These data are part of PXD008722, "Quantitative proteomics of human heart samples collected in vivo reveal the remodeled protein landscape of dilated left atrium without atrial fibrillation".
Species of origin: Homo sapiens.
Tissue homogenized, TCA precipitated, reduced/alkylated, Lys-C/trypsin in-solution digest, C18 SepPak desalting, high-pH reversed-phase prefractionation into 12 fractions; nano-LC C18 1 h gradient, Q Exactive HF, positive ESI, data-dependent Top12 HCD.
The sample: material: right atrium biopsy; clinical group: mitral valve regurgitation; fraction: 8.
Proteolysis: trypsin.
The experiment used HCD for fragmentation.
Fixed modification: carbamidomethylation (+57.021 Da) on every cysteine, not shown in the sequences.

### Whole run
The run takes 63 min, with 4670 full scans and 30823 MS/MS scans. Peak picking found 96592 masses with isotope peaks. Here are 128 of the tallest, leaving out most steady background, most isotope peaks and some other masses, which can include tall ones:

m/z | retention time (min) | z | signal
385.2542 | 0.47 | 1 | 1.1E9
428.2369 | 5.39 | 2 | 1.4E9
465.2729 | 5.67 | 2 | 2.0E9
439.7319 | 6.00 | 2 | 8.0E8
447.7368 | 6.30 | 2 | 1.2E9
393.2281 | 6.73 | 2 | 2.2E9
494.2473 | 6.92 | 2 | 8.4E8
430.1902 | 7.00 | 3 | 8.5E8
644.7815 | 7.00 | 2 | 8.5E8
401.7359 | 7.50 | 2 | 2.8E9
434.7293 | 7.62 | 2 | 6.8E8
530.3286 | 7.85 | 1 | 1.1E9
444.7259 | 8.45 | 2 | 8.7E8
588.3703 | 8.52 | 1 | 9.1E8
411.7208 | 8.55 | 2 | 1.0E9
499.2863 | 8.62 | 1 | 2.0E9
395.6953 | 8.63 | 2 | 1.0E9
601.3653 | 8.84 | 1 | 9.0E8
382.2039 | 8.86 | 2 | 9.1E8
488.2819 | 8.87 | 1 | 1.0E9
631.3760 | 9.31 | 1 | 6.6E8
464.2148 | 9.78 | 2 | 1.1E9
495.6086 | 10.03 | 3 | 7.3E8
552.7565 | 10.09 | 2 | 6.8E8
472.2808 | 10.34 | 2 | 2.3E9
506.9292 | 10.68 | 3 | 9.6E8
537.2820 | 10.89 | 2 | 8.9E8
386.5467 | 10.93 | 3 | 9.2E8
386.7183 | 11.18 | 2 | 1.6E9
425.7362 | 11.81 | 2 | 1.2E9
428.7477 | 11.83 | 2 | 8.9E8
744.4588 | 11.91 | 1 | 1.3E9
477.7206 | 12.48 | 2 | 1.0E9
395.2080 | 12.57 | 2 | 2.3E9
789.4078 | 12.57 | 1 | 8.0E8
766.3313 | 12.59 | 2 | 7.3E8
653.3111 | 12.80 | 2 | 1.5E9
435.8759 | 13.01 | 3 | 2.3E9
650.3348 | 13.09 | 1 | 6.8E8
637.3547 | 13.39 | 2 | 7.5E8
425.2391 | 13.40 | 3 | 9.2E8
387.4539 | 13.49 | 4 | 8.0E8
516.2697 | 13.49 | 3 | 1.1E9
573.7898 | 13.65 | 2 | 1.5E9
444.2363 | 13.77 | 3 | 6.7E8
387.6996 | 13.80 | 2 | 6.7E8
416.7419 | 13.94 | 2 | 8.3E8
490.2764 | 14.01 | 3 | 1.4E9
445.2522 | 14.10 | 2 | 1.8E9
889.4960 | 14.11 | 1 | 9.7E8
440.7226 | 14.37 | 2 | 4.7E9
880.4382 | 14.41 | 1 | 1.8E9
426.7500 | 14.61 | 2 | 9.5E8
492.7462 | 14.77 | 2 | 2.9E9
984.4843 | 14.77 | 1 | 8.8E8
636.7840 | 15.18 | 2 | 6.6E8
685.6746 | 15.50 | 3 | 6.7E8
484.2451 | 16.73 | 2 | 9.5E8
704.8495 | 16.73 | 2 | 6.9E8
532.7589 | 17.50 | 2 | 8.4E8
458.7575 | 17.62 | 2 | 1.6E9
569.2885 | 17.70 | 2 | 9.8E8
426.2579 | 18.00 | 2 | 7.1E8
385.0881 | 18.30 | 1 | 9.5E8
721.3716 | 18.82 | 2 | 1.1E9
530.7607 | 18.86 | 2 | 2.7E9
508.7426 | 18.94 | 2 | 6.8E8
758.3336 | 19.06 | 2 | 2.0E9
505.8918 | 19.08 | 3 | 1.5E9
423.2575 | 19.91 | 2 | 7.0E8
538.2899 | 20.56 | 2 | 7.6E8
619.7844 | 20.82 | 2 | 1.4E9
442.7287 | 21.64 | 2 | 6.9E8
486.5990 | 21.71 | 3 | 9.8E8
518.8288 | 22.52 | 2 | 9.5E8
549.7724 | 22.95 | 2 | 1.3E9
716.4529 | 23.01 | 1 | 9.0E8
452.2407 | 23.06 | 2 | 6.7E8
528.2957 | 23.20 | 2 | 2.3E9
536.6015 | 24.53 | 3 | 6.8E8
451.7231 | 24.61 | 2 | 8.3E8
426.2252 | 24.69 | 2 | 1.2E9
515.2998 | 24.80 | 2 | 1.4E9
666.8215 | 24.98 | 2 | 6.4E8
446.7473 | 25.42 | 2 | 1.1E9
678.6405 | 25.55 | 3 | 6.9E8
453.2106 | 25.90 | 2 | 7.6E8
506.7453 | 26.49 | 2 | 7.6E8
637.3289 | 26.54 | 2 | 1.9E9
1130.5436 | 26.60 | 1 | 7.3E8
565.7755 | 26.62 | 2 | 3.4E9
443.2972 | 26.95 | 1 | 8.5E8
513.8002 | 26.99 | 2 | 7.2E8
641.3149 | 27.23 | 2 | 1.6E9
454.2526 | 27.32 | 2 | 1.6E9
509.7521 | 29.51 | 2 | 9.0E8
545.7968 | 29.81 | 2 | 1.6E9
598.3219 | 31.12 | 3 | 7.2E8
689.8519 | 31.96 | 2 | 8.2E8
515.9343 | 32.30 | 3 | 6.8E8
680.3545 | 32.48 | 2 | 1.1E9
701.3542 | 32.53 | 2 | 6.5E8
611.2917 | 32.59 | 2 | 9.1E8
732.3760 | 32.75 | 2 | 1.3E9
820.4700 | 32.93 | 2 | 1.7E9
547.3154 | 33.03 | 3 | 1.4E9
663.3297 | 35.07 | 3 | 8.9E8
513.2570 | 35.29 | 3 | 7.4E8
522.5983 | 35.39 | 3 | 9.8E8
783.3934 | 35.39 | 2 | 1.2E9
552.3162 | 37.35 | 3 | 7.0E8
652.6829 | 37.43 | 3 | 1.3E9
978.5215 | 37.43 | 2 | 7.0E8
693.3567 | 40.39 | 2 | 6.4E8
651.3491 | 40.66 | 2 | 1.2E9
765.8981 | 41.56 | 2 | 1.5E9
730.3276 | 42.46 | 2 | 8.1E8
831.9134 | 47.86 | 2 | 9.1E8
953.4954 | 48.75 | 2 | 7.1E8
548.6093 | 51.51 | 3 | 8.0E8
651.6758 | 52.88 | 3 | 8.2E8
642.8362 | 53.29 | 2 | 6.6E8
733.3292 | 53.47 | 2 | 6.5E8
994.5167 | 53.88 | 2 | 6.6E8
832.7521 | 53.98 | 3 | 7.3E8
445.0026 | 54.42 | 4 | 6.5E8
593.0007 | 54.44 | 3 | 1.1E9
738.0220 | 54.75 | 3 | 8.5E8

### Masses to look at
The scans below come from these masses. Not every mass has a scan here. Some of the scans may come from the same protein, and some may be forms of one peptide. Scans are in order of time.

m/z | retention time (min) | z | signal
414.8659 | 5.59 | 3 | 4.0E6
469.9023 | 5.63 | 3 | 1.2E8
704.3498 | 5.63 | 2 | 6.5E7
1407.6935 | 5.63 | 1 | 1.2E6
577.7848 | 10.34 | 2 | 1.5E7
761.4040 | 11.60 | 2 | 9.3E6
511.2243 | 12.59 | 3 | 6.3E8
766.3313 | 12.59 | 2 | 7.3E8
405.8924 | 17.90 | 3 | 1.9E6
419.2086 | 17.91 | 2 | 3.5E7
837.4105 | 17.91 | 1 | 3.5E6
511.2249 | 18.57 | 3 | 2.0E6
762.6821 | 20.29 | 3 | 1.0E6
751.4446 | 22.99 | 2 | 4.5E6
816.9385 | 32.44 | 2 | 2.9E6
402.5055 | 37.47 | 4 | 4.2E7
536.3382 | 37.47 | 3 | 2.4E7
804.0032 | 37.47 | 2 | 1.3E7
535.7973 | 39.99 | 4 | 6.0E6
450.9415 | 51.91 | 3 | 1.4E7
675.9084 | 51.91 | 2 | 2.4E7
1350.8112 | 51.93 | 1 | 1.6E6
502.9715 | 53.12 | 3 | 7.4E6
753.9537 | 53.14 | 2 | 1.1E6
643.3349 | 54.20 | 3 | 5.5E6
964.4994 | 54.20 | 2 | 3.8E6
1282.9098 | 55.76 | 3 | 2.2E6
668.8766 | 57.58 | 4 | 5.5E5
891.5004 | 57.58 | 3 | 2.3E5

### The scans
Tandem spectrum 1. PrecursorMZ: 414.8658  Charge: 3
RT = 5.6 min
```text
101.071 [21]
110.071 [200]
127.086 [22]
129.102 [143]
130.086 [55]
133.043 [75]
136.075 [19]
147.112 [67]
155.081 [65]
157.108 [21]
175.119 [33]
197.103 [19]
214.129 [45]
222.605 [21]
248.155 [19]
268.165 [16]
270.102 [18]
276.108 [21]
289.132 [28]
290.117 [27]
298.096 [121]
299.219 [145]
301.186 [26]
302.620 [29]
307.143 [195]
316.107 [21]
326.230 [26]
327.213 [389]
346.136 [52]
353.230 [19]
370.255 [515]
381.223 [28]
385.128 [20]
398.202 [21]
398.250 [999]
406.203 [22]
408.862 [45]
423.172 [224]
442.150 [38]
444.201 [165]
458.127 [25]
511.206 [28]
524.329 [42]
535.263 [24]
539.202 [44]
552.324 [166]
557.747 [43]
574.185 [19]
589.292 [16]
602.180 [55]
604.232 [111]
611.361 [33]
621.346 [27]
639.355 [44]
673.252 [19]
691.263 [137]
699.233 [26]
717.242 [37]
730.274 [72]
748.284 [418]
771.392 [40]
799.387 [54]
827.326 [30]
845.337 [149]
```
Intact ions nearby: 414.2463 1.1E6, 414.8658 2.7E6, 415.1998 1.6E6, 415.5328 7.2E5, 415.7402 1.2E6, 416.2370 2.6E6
Possible peptides: {"RGLAPGSCHCK": 0.99}
From: Laminin subunit alpha-2 (LAMA2, P24043)
Ions assigned: 110.07: immonium H, 127.09: internal PG-CO, 129.10: y1-H2O, 130.09: y1-NH3, 133.04: immonium C(cam), 147.11: y1, 155.08: internal PG, 197.10: b2-NH3, 214.13: b2, 222.61: y3 2+, 248.16: b5 2+, 270.10: internal CH-CO, 289.13: y2-H2O, 290.12: y2-NH3, 298.10: internal CH, 299.22: a3, 302.62: y4 2+, 307.14: y2, 327.21: b3, 346.14: y5 2+, 370.26: a4, 381.22: b4-NH3, 385.13: internal SCH, 398.25: b4, 408.86: parent-H2O 3+, 423.17: y7 2+, 442.15: internal GSCH, 444.20: y3, 458.13: internal CHC, 524.33: a6, 539.20: internal PGSCH, 552.32: b6, 604.23: y4, 611.36: a7, 621.35: b7-H2O, 639.36: b7, 673.25: y5-H2O, 691.26: y5, 699.23: internal PGSCHC, 730.27: y6-H2O, 748.28: y6, 771.39: a8, 799.39: b8, 827.33: y7-H2O, 845.34: y7

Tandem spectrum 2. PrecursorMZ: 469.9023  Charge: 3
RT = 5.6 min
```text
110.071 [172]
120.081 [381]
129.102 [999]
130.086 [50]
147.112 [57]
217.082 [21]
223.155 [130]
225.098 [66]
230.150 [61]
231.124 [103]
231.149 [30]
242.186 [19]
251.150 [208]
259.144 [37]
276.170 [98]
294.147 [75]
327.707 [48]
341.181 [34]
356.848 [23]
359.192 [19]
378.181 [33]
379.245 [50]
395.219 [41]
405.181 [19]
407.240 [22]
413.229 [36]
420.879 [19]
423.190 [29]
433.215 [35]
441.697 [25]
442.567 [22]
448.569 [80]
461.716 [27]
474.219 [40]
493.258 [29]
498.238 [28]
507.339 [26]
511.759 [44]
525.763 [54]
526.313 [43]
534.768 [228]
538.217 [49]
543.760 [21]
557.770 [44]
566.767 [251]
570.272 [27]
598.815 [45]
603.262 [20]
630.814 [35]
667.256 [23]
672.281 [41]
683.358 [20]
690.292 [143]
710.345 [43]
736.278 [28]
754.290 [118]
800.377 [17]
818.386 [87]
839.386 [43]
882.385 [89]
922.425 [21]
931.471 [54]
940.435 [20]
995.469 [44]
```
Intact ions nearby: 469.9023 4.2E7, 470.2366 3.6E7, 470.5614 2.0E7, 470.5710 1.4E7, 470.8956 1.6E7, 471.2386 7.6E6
Possible peptides: {"FKHLKSEDEM[Oxidation]K": 0.99}
From: Myoglobin (MB, P02144)
Ions assigned: 110.07: immonium H, 120.08: immonium F, 129.10: y1-H2O, 130.09: y1-NH3, 147.11: y1, 230.15: y2-CH4SO, 259.14: b2-NH3, 276.17: b2, 294.15: y2, 327.71: b5 2+, 359.19: y3-CH4SO, 378.18: y9 3+, 379.25: internal KHL, 395.22: b3-H2O, 405.18: y3-H2O, 413.23: b3, 420.88: y10 3+, 423.19: y3, 441.70: y7 2+, 448.57: parent-CH4SO 3+, 474.22: y4-CH4SO, 493.26: b8 2+, 498.24: y8 2+, 507.34: internal KHLK, 526.31: b4, 534.77: y9-CH4SO 2+, 538.22: y4, 566.77: y9 2+, 598.82: y10-CH4SO 2+, 603.26: y5-CH4SO, 630.81: y10 2+, 667.26: y5, 690.29: y6-CH4SO, 736.28: y6-H2O, 754.29: y6, 818.39: y7-CH4SO, 882.39: y7, 931.47: y8-CH4SO, 995.47: y8

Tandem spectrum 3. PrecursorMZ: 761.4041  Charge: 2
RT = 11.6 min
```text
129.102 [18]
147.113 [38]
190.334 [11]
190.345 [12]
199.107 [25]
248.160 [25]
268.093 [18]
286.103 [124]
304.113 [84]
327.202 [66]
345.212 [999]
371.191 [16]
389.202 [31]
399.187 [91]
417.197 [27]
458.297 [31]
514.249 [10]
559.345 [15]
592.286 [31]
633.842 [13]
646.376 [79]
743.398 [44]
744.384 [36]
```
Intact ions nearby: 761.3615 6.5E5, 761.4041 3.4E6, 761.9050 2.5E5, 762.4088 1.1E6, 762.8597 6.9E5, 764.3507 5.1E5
Possible peptides: {"SPAPGAPTRSPSTPAK": 0.60}
From: Myb-binding protein 1A (MYBBP1A, Q9BQG0), if the peptide is right
Ions assigned: 129.10: y1-H2O, 147.11: y1, 633.84: y13 2+

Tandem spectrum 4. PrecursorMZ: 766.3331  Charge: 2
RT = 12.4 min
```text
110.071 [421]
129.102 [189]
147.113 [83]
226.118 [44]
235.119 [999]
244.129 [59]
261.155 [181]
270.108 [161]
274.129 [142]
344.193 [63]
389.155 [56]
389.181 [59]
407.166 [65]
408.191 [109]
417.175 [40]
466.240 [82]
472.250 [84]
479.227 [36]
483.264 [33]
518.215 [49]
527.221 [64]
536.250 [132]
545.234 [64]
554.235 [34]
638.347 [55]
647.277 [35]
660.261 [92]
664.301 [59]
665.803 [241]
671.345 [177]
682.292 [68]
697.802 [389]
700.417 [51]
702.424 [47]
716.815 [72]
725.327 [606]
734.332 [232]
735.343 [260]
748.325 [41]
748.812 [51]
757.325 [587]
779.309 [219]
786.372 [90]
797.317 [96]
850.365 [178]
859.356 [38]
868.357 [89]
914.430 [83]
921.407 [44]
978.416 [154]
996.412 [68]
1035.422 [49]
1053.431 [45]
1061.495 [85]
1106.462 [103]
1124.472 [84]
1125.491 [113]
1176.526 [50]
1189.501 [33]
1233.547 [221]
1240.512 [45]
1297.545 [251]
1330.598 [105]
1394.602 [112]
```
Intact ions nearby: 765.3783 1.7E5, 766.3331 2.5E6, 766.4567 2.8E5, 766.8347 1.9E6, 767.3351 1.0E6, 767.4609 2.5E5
Possible peptides: {"HPGDFGADAQGAM[Oxidation]NK": 0.99}
From: Myoglobin (MB, P02144)
Ions assigned: 110.07: immonium H, 129.10: y1-H2O, 147.11: y1, 235.12: b2, 244.13: y2-NH3, 261.16: y2, 270.11: internal PGD, 274.13: b3-H2O, 344.19: y3-CH4SO, 389.16: b4-H2O, 407.17: b4, 408.19: y3, 417.18: y8-NH3 2+, 472.25: y5-CH4SO, 479.23: y4, 518.22: b11-H2O 2+, 527.22: b11 2+, 536.25: y5, 545.23: internal PGDFGA, 554.24: b5, 647.28: y6-NH3, 664.30: y6, 665.80: y14-CH4SO 2+, 671.35: y7-CH4SO, 682.29: b7, 697.80: y14 2+, 734.33: parent-CH4SO 2+, 735.34: y7, 757.33: parent-H2O 2+, 779.31: b8-H2O, 786.37: y8-CH4SO, 797.32: b8, 850.37: y8, 868.36: b9, 914.43: y10-CH4SO, 921.41: y9, 978.42: y10, 996.41: b10, 1035.42: b11-H2O, 1053.43: b11, 1061.50: y11-CH4SO, 1106.46: b12-H2O, 1124.47: b12, 1125.49: y11, 1176.53: y12-CH4SO, 1233.55: y13-CH4SO, 1240.51: y12, 1297.55: y13, 1330.60: y14-CH4SO, 1394.60: y14

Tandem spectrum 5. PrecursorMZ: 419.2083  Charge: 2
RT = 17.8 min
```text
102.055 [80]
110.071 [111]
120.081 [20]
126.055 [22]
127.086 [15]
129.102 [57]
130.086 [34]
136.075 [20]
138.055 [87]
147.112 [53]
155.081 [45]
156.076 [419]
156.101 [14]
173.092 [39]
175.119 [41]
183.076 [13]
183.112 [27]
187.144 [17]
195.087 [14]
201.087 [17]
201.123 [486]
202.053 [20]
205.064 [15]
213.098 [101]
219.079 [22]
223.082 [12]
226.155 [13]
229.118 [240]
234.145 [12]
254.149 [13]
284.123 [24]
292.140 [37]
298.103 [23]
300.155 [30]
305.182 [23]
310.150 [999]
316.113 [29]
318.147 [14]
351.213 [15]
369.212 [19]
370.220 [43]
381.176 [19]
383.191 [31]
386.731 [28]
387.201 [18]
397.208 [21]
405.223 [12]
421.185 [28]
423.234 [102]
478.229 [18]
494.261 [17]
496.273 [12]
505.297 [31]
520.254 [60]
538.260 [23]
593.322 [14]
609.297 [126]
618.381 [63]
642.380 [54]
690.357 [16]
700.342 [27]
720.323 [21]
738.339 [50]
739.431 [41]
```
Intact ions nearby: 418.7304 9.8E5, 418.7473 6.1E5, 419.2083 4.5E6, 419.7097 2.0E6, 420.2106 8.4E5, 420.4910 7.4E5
Possible peptides: {"VEADIPGH": 0.99}
From: Myoglobin (MB, P02144)
Ions assigned: 102.06: immonium E, 110.07: immonium H, 127.09: internal PG-CO, 155.08: internal PG, 156.08: y1, 173.09: internal EA-CO, 183.08: internal EA-H2O, 195.09: y2-H2O, 201.09: internal EA, 201.12: a2, 213.10: y2, 229.12: b2, 292.14: y3-H2O, 298.10: internal EAD-H2O, 300.16: b3, 310.15: y3, 316.11: internal EAD, 383.19: internal DIPG, 397.21: internal ADIP, 405.22: y4-H2O, 423.23: y4, 520.25: y5-H2O, 538.26: y5, 609.30: y6, 720.32: y7-H2O, 738.34: y7

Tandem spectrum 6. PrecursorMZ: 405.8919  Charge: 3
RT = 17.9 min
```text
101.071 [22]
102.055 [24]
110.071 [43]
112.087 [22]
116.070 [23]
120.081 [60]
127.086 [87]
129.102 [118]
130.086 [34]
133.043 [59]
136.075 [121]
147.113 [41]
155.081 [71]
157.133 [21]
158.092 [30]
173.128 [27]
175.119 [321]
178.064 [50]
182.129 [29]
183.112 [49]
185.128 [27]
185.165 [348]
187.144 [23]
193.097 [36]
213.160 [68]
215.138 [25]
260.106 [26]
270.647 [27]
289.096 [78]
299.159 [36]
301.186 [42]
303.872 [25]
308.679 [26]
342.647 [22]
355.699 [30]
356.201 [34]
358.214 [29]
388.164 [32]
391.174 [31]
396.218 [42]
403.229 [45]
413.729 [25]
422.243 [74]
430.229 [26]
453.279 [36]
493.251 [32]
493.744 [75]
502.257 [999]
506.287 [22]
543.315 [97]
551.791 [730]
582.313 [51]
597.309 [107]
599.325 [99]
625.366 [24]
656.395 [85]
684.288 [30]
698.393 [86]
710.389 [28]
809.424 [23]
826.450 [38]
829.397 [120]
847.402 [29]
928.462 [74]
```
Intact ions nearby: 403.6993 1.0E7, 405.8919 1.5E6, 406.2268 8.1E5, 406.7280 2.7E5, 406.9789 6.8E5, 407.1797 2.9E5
Possible peptides: {"IVCQVGRLDR": 0.99}
From: Integrin alpha-V (ITGAV, P06756)
Ions assigned: 101.07: immonium Q, 112.09: immonium R-NH3, 133.04: immonium C(cam), 158.09: y1-NH3, 175.12: y1, 185.17: a2, 213.16: b2, 260.11: internal VC, 289.10: internal CQ, 308.68: y5 2+, 358.21: y6 2+, 388.16: internal VCQ, 403.23: y3, 413.73: y7-NH3 2+, 422.24: y7 2+, 493.25: y8-H2O 2+, 493.74: y8-NH3 2+, 502.26: y8 2+, 551.79: y9 2+, 599.33: y5-NH3, 698.39: y6-NH3, 826.45: y7-NH3

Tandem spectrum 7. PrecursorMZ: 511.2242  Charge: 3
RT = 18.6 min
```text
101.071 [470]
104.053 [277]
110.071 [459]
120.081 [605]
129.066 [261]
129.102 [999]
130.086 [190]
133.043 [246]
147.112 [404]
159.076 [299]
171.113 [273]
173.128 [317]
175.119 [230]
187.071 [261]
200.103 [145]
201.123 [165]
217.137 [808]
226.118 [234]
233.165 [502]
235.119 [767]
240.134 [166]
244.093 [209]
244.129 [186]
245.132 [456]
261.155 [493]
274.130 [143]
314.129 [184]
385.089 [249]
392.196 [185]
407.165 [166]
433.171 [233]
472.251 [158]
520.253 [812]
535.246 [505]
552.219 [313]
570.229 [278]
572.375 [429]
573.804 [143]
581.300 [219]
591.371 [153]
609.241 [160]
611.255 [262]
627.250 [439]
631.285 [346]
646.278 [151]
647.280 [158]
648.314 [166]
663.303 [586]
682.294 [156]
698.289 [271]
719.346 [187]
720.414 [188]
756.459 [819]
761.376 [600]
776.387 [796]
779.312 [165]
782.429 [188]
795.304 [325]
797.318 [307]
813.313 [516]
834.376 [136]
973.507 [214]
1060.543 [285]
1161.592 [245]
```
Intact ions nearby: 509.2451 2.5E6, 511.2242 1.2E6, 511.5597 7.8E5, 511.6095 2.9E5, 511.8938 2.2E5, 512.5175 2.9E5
Possible peptides: {"HP[Oxidation]GDFGADAQGAMNK": 0.65}
From: Myoglobin (MB, P02144), if the peptide is right
Ions assigned: 101.07: immonium Q, 104.05: immonium M, 110.07: immonium H, 120.08: immonium F, 129.10: y1-H2O, 130.09: y1-NH3, 147.11: y1, 244.09: internal GAD, 244.13: y2-NH3, 261.16: y2, 314.13: b6 2+, 392.20: y3, 407.17: b8 2+, 433.17: internal P[Oxidation]GDF, 520.25: y5, 552.22: b5-H2O, 570.23: b5, 609.24: b6-H2O, 627.25: b6, 631.29: y6-NH3, 648.31: y6, 698.29: b7, 719.35: y7, 795.30: b8-H2O, 813.31: b8, 834.38: y8

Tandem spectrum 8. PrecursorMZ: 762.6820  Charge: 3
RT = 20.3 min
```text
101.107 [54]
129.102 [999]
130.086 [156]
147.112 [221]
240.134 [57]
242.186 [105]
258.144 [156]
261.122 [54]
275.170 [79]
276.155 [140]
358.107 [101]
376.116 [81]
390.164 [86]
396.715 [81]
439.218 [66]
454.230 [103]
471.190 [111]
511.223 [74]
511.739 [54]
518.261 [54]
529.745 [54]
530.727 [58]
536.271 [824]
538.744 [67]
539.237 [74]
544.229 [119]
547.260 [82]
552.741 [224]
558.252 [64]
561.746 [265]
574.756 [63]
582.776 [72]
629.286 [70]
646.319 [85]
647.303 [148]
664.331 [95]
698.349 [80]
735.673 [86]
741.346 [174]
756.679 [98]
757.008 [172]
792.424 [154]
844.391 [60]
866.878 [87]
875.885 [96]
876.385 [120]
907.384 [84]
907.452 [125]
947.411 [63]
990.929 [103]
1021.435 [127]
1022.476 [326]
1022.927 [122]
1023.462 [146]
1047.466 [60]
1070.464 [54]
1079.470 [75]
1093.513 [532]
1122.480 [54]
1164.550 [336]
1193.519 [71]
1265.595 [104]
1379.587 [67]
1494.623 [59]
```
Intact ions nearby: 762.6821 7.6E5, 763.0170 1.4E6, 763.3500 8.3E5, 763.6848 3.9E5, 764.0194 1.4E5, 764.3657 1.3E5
Possible peptides: {"KLGEM[Oxidation]W[Dioxidation]NNTAADDKQPYEK": 0.85}
From: High mobility group protein B1 (HMGB1, P09429)
Ions assigned: 101.11: a1, 129.10: y1-H2O, 130.09: y1-NH3, 147.11: y1, 242.19: b2, 258.14: y2-H2O, 261.12: internal PY, 276.16: y2, 390.16: internal PYE, 396.72: y6 2+, 439.22: y3, 454.23: y7 2+, 511.22: b8 2+, 511.74: y8 2+, 518.26: y4-H2O, 536.27: y4, 538.74: y9-NH3 2+, 547.26: y9 2+, 552.74: b9-H2O 2+, 558.25: b5-NH3, 561.75: b9 2+, 582.78: y10 2+, 646.32: y5-H2O, 647.30: y5-NH3, 664.33: y5, 741.35: parent-CH4SO 3+, 756.68: parent-H2O 3+, 757.01: parent-NH3 3+, 792.42: y6, 866.88: b15-H2O 2+, 875.89: b15 2+, 876.39: b15 2+ M+1, 907.45: y7, 990.93: y17-CH4SO 2+, 1021.44: b8, 1022.48: y8, 1022.93: y17 2+, 1047.47: y18-CH4SO 2+, 1070.46: b18 2+, 1079.47: y18 2+, 1093.51: y9, 1122.48: b9, 1164.55: y10, 1193.52: b10, 1265.60: y11, 1379.59: b12, 1494.62: b13

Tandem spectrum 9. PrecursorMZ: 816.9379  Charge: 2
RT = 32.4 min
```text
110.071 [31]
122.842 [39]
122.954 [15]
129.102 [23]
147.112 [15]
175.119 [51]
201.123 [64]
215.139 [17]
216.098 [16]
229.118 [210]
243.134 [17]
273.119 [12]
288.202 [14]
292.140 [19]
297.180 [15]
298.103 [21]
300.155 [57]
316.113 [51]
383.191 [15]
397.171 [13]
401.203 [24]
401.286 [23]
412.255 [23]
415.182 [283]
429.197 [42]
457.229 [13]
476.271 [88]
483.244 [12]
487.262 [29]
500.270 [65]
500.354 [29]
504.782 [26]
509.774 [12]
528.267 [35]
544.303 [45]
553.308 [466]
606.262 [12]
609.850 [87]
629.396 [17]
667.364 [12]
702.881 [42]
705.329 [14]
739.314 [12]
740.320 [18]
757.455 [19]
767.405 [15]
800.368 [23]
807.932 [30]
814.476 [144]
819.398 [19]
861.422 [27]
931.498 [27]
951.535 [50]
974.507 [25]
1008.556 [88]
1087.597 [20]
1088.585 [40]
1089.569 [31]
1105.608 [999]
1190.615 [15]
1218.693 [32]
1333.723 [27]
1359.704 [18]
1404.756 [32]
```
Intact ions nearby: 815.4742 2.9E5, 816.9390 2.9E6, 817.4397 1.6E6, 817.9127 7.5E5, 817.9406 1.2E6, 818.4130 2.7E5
Relative to scan 5, this peptide measures about 795.46 Da heavier. Recurring here: that scan's b2 and b3. Shifted by that mass: that scan's y1 to 951.54 (y8 here), y2 to 1008.56 (y9 here), y3 to 1105.61 (y10 here), y4 to 1218.69 (y11 here), y5 to 1333.72 (y12 here).
Possible peptides: {"VEADIPGHGQEVLIR": 0.99}
From: Myoglobin (MB, P02144)
Ions assigned: 110.07: immonium H, 175.12: y1, 201.12: a2, 229.12: b2, 288.20: y2, 292.14: internal PGH, 298.10: internal EAD-H2O, 300.16: b3, 316.11: internal EAD, 383.19: internal DIPG, 397.17: b4-H2O, 401.29: y3, 415.18: b4, 429.20: internal EADI, 476.27: y8 2+, 500.27: a5, 500.35: y4, 504.78: y9 2+, 528.27: b5, 544.30: y10-H2O 2+, 553.31: y10 2+, 606.26: internal PGHGQE, 609.85: y11 2+, 629.40: y5, 667.36: y12 2+, 702.88: y13 2+, 757.46: y6, 767.41: y14 2+, 807.93: parent-H2O 2+, 814.48: y7, 819.40: b8, 951.54: y8, 1008.56: y9, 1087.60: y10-H2O, 1088.59: y10-NH3, 1105.61: y10, 1218.69: y11, 1333.72: y12, 1404.76: y13

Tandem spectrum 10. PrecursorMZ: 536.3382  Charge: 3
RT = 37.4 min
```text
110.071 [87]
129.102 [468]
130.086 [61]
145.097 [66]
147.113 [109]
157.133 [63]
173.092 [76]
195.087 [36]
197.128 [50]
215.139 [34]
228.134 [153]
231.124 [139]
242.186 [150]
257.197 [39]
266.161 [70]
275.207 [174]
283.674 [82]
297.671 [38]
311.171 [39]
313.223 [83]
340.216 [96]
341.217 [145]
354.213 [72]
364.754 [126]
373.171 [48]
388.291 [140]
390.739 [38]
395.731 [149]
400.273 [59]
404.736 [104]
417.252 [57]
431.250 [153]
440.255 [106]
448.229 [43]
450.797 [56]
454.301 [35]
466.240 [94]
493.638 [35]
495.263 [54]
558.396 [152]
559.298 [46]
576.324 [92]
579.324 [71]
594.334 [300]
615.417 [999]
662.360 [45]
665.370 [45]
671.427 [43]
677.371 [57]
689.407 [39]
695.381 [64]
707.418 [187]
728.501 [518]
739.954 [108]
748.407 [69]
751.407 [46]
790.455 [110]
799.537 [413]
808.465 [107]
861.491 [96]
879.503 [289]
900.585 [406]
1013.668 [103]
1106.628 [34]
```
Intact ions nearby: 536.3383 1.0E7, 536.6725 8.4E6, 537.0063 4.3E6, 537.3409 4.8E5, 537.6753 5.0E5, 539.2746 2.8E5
Possible peptides: {"KHGATVLTALGGILKK": 0.99}
From: Myoglobin (MB, P02144)
Ions assigned: 110.07: immonium H, 129.10: y1-H2O, 130.09: y1-NH3, 145.10: internal AT-CO, 147.11: y1, 173.09: internal AT, 195.09: internal HG, 197.13: internal LT-H2O, 215.14: internal LT, 228.13: internal LGG, 242.19: internal LK, 257.20: y2-H2O, 266.16: b2, 275.21: y2, 297.67: b6 2+, 341.22: internal LGGI, 354.21: b7 2+, 364.75: y7 2+, 388.29: y3, 395.73: b8-H2O 2+, 400.27: y8 2+, 404.74: b8 2+, 431.25: b9-H2O 2+, 440.26: b9 2+, 450.80: y9 2+, 493.64: y15 3+, 495.26: b5, 558.40: y5, 576.32: b6-H2O, 594.33: b6, 615.42: y6, 671.43: y14 2+, 689.41: b7-H2O, 707.42: b7, 728.50: y7, 739.95: y15 2+, 790.46: b8-H2O, 799.54: y8, 808.47: b8, 861.49: b9-H2O, 879.50: b9, 900.59: y9, 1013.67: y10, 1106.63: b12

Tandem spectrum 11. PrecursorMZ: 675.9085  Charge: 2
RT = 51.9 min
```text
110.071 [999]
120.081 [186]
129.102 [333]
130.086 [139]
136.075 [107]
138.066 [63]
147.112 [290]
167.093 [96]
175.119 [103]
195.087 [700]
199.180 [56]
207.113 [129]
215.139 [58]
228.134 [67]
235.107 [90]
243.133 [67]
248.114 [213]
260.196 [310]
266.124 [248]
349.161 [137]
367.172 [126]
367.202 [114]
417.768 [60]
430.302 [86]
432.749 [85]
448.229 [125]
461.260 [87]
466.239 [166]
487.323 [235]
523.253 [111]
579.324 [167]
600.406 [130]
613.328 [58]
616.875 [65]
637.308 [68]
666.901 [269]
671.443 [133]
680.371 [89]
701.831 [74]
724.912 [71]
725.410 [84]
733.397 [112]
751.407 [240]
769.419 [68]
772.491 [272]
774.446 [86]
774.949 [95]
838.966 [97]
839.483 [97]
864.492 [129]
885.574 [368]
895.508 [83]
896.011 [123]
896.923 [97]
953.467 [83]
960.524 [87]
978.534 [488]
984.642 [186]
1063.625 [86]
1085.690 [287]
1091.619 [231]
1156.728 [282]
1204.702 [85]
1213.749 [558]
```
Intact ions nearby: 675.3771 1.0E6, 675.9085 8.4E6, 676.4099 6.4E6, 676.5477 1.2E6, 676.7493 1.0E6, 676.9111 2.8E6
Possible peptides: {"HGATVLTALGGILK": 0.99}
From: Myoglobin (MB, P02144)
Ions assigned: 110.07: immonium H, 129.10: y1-H2O, 130.09: y1-NH3, 147.11: y1, 167.09: a2, 195.09: b2, 215.14: internal LT, 228.13: internal LGG, 248.11: b3-H2O, 260.20: y2, 266.12: b3, 349.16: b4-H2O, 367.17: b4, 367.20: b8-H2O 2+, 430.30: y4, 432.75: b9 2+, 448.23: b5-H2O, 461.26: b10 2+, 466.24: b5, 487.32: y5, 579.32: b6, 600.41: y6, 666.90: parent-H2O 2+, 671.44: y7, 680.37: b7, 733.40: b8-H2O, 751.41: b8, 772.49: y8, 864.49: b9, 885.57: y9, 960.52: b11-H2O, 978.53: b11, 984.64: y10, 1063.63: a12, 1085.69: y11, 1091.62: b12, 1156.73: y12, 1204.70: b13, 1213.75: y13

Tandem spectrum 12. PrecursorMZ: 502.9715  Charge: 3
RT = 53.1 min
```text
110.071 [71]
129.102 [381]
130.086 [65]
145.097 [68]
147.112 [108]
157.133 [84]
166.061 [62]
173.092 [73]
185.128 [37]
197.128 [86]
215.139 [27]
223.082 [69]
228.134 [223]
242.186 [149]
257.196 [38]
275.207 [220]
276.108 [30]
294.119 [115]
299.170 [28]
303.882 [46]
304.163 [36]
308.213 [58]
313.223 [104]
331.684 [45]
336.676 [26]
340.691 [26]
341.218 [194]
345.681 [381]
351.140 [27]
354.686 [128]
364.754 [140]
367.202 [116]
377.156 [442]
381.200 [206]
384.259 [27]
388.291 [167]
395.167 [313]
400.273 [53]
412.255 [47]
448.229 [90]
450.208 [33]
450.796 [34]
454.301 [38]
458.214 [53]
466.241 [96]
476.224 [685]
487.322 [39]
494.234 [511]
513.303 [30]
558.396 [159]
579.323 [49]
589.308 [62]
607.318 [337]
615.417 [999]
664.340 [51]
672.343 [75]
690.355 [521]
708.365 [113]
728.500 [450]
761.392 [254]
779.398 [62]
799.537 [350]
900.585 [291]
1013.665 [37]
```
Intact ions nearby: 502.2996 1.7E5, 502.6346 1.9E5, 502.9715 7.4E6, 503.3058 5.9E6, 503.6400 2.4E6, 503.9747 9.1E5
Against scan 10, the neutral mass is about 100.10 Da lighter. Recurring here: scan 10's y6, y7, y7 2+, y8, y8 2+, y9, y9 2+ and y10. Moved by the same mass, divided by the ion's charge: scan 10's b2 to 166.06 (b1 here), b5 to 395.17 (b4 here), b6 to 494.23 (b5 here), b7 to 607.32 (b6 here), b7 2+ to 304.16 (b6 2+ here).
Possible peptides: {"[Formyl]-HGATVLTALGGILKK": 0.85}
From: Myoglobin (MB, P02144)
Ions assigned: 110.07: immonium H, 129.10: y1-H2O, 130.09: y1-NH3, 145.10: internal AT-CO, 147.11: y1, 157.13: internal AL-CO, 166.06: b1, 173.09: internal AT, 185.13: internal AL, 197.13: internal LT-H2O, 215.14: internal LT, 223.08: b2, 228.13: internal LGG, 242.19: internal LK, 257.20: y2-H2O, 275.21: y2, 276.11: b3-H2O, 294.12: b3, 299.17: internal ALGG, 304.16: b6 2+, 308.21: y6 2+, 341.22: internal LGGI, 345.68: b7-H2O 2+, 354.69: b7 2+, 364.75: y7 2+, 377.16: b4-H2O, 381.20: b8-H2O 2+, 388.29: y3, 395.17: b4, 400.27: y8 2+, 450.80: y9 2+, 466.24: a5, 476.22: b5-H2O, 494.23: b5, 558.40: y5, 579.32: a6, 589.31: b6-H2O, 607.32: b6, 615.42: y6, 690.36: b7-H2O, 708.37: b7, 728.50: y7, 761.39: b8-H2O, 779.40: b8, 799.54: y8, 900.59: y9, 1013.67: y10

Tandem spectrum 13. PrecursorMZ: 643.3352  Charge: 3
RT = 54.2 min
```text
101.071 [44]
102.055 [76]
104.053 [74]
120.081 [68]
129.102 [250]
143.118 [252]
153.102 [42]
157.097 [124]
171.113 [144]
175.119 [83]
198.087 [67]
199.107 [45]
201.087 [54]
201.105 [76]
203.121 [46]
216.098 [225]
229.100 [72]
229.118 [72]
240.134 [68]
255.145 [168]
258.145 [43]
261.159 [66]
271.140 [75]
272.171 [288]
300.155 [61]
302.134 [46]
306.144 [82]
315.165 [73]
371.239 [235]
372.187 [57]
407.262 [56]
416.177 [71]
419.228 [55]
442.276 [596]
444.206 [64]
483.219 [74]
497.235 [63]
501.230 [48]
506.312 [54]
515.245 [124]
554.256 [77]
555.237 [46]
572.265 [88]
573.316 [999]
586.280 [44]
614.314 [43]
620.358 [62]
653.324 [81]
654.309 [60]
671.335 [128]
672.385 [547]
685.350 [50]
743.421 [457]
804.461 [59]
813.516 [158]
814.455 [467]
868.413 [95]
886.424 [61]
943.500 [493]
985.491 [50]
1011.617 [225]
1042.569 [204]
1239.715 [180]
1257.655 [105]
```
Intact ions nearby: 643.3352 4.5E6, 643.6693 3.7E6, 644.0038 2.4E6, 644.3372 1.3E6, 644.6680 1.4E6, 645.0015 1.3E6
Possible peptides: {"GVNTEAVSQVEAAVMAVPR": 0.99}
From: KN motif and ankyrin repeat domain-containing protein 1 (KANK1, Q14678)
Ions assigned: 101.07: immonium Q, 102.06: immonium E, 104.05: immonium M, 129.10: a2, 143.12: internal AV-CO, 157.10: b2, 171.11: internal AV, 175.12: y1, 198.09: internal NT-H2O, 201.09: internal EA, 216.10: internal NT, 229.12: internal VE, 240.13: internal AVS-H2O, 255.15: y2-NH3, 258.15: internal AVS, 271.14: b3, 272.17: y2, 300.16: internal EAV, 302.13: internal TEA, 315.17: internal VNT, 371.24: y3, 372.19: b4, 416.18: internal NTEA, 442.28: y4, 444.21: internal VNTE, 483.22: b5-H2O, 501.23: b5, 554.26: b6-H2O, 555.24: b6-NH3, 572.27: b6, 573.32: y5, 653.32: b7-H2O, 654.31: b7-NH3, 671.34: b7, 672.39: y6, 743.42: y7, 814.46: y8, 868.41: b9-H2O, 886.42: b9, 943.50: y9, 985.49: b10, 1042.57: y10, 1257.66: y12

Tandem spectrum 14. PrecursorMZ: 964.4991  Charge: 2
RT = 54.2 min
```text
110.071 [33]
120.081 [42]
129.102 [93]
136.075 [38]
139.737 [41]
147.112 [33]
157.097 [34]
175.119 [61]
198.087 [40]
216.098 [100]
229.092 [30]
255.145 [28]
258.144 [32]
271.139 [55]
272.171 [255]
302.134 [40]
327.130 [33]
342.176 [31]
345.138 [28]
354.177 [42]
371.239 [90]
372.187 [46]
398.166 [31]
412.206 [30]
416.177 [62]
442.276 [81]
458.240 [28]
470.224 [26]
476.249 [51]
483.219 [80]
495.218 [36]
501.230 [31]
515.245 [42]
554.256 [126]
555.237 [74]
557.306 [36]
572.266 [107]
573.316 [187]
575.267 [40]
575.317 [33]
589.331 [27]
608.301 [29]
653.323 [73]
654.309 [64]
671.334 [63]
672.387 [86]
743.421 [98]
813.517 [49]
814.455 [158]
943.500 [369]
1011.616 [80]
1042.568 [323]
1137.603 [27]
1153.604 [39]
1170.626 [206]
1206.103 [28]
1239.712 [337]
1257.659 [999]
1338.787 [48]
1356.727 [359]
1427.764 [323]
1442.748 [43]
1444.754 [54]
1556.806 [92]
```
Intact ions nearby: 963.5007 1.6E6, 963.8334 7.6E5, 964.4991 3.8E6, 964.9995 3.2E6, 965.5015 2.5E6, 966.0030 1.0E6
Same neutral mass as scan 13, in a different charge state and at about the same time. Shared peaks include scan 13's y4, y5, y6, y7, y8, y9, y10 and y12.
Possible peptides: {"GVNTEAVSQVEAAVMAVPR": 0.99}
From: KN motif and ankyrin repeat domain-containing protein 1 (KANK1, Q14678)
Ions assigned: 129.10: a2, 157.10: b2, 175.12: y1, 198.09: internal NT-H2O, 216.10: internal NT, 255.15: y2-NH3, 258.14: internal AVS, 271.14: b3, 272.17: y2, 302.13: internal TEA, 327.13: internal NTE-H2O, 345.14: internal NTE, 354.18: b4-H2O, 371.24: y3, 372.19: b4, 416.18: internal NTEA, 442.28: y4, 483.22: b5-H2O, 501.23: b5, 554.26: b6-H2O, 555.24: b6-NH3, 572.27: b6, 573.32: y5, 653.32: b7-H2O, 654.31: b7-NH3, 671.33: b7, 672.39: y6, 743.42: y7, 814.46: y8, 943.50: y9, 1042.57: y10, 1153.60: y11-NH3, 1170.63: y11, 1257.66: y12, 1356.73: y13, 1427.76: y14, 1556.81: y15

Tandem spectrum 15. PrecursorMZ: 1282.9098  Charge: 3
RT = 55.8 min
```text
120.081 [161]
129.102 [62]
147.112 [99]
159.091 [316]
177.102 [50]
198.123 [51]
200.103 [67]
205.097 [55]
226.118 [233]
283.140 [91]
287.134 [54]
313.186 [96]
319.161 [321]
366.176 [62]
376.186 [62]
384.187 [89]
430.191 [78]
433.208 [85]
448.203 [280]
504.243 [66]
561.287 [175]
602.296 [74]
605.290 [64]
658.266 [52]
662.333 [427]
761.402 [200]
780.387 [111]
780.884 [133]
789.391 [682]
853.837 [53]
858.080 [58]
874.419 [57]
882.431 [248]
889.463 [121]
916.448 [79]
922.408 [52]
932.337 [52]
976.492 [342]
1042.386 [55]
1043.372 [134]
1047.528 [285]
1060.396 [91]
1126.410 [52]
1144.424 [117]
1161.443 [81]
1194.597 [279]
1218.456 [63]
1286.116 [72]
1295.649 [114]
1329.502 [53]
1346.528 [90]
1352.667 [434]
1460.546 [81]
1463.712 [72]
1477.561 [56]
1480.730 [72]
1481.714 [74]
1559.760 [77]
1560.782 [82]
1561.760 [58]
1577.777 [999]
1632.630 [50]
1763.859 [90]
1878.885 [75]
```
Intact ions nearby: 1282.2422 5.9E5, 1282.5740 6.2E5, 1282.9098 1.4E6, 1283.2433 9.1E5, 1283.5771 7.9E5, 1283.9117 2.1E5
Possible peptides: {"QAIDDDCNQTGQMTAGFLDWPQGTFASQVTLEGDK selected as M+2": 0.99}
From: Electron transfer flavoprotein subunit beta (ETFB, P38117)
Ions assigned: 120.08: immonium F, 129.10: y1-H2O, 147.11: y1, 159.09: immonium W, 177.10: internal GF-CO, 198.12: internal PQ-CO, 200.10: b2, 205.10: internal GF, 226.12: internal PQ, 283.14: internal PQG, 287.13: internal QTG, 313.19: b3, 319.16: y3, 376.19: internal FLD, 384.19: internal PQGT, 430.19: y4-H2O, 433.21: internal GFLD, 448.20: y4, 561.29: y5, 602.30: internal PQGTFA, 658.27: b6, 662.33: y6, 761.40: y7, 780.39: y15-H2O 2+, 780.88: y15-NH3 2+, 789.39: y15 2+, 882.43: y16 2+, 889.46: y8, 932.34: b8, 976.49: y9, 1042.39: b9-H2O, 1043.37: b9-NH3, 1047.53: y10, 1060.40: b9, 1144.42: b10-NH3, 1161.44: b10, 1194.60: y11, 1218.46: b11, 1295.65: y12, 1329.50: b12-NH3, 1346.53: b12, 1352.67: y13, 1460.55: b13-NH3, 1477.56: b13, 1480.73: y14, 1559.76: y15-H2O, 1577.78: y15, 1632.63: b15-NH3, 1763.86: y16, 1878.89: y17

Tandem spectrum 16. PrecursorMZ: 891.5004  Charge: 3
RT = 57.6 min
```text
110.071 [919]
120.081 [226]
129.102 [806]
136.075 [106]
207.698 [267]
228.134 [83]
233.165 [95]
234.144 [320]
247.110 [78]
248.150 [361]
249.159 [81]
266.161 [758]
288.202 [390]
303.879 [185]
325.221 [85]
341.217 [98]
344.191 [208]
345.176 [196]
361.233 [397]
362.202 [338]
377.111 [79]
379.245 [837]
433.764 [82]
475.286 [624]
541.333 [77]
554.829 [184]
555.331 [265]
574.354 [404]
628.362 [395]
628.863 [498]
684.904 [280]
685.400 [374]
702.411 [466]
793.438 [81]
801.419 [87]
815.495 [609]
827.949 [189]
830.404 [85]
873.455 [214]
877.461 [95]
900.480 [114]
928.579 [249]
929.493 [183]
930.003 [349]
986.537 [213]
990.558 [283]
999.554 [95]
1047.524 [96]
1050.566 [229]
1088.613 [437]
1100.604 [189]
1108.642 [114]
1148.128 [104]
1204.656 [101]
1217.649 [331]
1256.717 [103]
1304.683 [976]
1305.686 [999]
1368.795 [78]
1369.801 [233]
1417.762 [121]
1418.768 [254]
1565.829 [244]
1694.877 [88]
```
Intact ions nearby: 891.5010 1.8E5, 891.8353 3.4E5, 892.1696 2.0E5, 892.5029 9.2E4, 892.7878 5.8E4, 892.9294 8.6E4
Possible peptides: {"HKIPVKYLEFISECIIQVLQSK": 0.99}
From: Myoglobin (MB, P02144)
Ions assigned: 110.07: immonium H, 120.08: immonium F, 129.10: y1-H2O, 136.08: immonium Y, 228.13: internal QV, 234.14: y2, 248.15: b2-H2O, 266.16: b2, 325.22: internal PVK, 341.22: internal IQV, 344.19: y3-H2O, 345.18: y3-NH3, 361.23: b3-H2O, 362.20: y3, 377.11: internal SEC, 379.25: b3, 433.76: b7 2+, 475.29: y4, 554.83: b9 2+, 574.35: y5, 628.36: b10 2+, 628.86: b10 2+ M+1, 684.90: b11 2+, 685.40: b11 2+ M+1, 702.41: y6, 815.50: y7, 928.58: y8, 929.49: b15 2+, 1088.61: y9, 1108.64: b9, 1217.65: y10, 1304.68: y11, 1305.69: y11 M+1, 1368.80: b11, 1417.76: y12

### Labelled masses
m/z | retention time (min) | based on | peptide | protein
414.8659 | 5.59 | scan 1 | RGLAPGSCHCK | LAMA2
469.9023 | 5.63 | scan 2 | FKHLKSEDEM[Oxidation]K | MB
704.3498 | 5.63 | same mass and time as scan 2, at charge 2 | FKHLKSEDEM[Oxidation]K | MB
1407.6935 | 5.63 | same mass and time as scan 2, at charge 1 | FKHLKSEDEM[Oxidation]K | MB
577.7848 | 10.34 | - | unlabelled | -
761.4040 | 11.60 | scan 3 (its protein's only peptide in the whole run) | SPAPGAPTRSPSTPAK (uncertain) | MYBBP1A, if the peptide is right (rests on one peptide)
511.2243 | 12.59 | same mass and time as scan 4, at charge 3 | HPGDFGADAQGAM[Oxidation]NK | MB
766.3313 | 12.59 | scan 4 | HPGDFGADAQGAM[Oxidation]NK | MB
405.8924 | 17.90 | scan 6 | IVCQVGRLDR | ITGAV
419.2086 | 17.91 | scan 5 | VEADIPGH | MB
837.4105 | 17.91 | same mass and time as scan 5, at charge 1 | VEADIPGH | MB
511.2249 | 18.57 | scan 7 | HP[Oxidation]GDFGADAQGAMNK (uncertain) | MB, if the peptide is right
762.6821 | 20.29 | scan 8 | KLGEM[Oxidation]W[Dioxidation]NNTAADDKQPYEK | HMGB1
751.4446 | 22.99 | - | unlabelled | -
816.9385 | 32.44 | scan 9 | VEADIPGHGQEVLIR | MB
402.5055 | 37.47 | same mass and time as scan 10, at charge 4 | KHGATVLTALGGILKK | MB
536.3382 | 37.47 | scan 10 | KHGATVLTALGGILKK | MB
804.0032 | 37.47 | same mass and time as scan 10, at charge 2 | KHGATVLTALGGILKK | MB
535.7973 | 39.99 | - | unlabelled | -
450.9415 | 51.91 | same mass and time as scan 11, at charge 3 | HGATVLTALGGILK | MB
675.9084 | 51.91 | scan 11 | HGATVLTALGGILK | MB
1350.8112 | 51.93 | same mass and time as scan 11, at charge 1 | HGATVLTALGGILK | MB
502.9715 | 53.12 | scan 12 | [Formyl]-HGATVLTALGGILKK | MB
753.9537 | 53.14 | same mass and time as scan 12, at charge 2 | [Formyl]-HGATVLTALGGILKK | MB
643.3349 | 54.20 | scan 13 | GVNTEAVSQVEAAVMAVPR | KANK1
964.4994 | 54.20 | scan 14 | GVNTEAVSQVEAAVMAVPR | KANK1
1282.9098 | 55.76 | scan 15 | QAIDDDCNQTGQMTAGFLDWPQGTFASQVTLEGDK selected as M+2 | ETFB
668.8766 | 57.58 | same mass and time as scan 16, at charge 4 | HKIPVKYLEFISECIIQVLQSK | MB
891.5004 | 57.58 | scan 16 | HKIPVKYLEFISECIIQVLQSK | MB

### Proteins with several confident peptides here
- Scans 2, 4, 5, 9, 10, 11, 12 and 16: 8 peptides of Myoglobin (MB, P02144). These scans cover residues 18-32, 47-57, 64-79 and 98-134 of its 154 residues. Scan 7 may belong here too.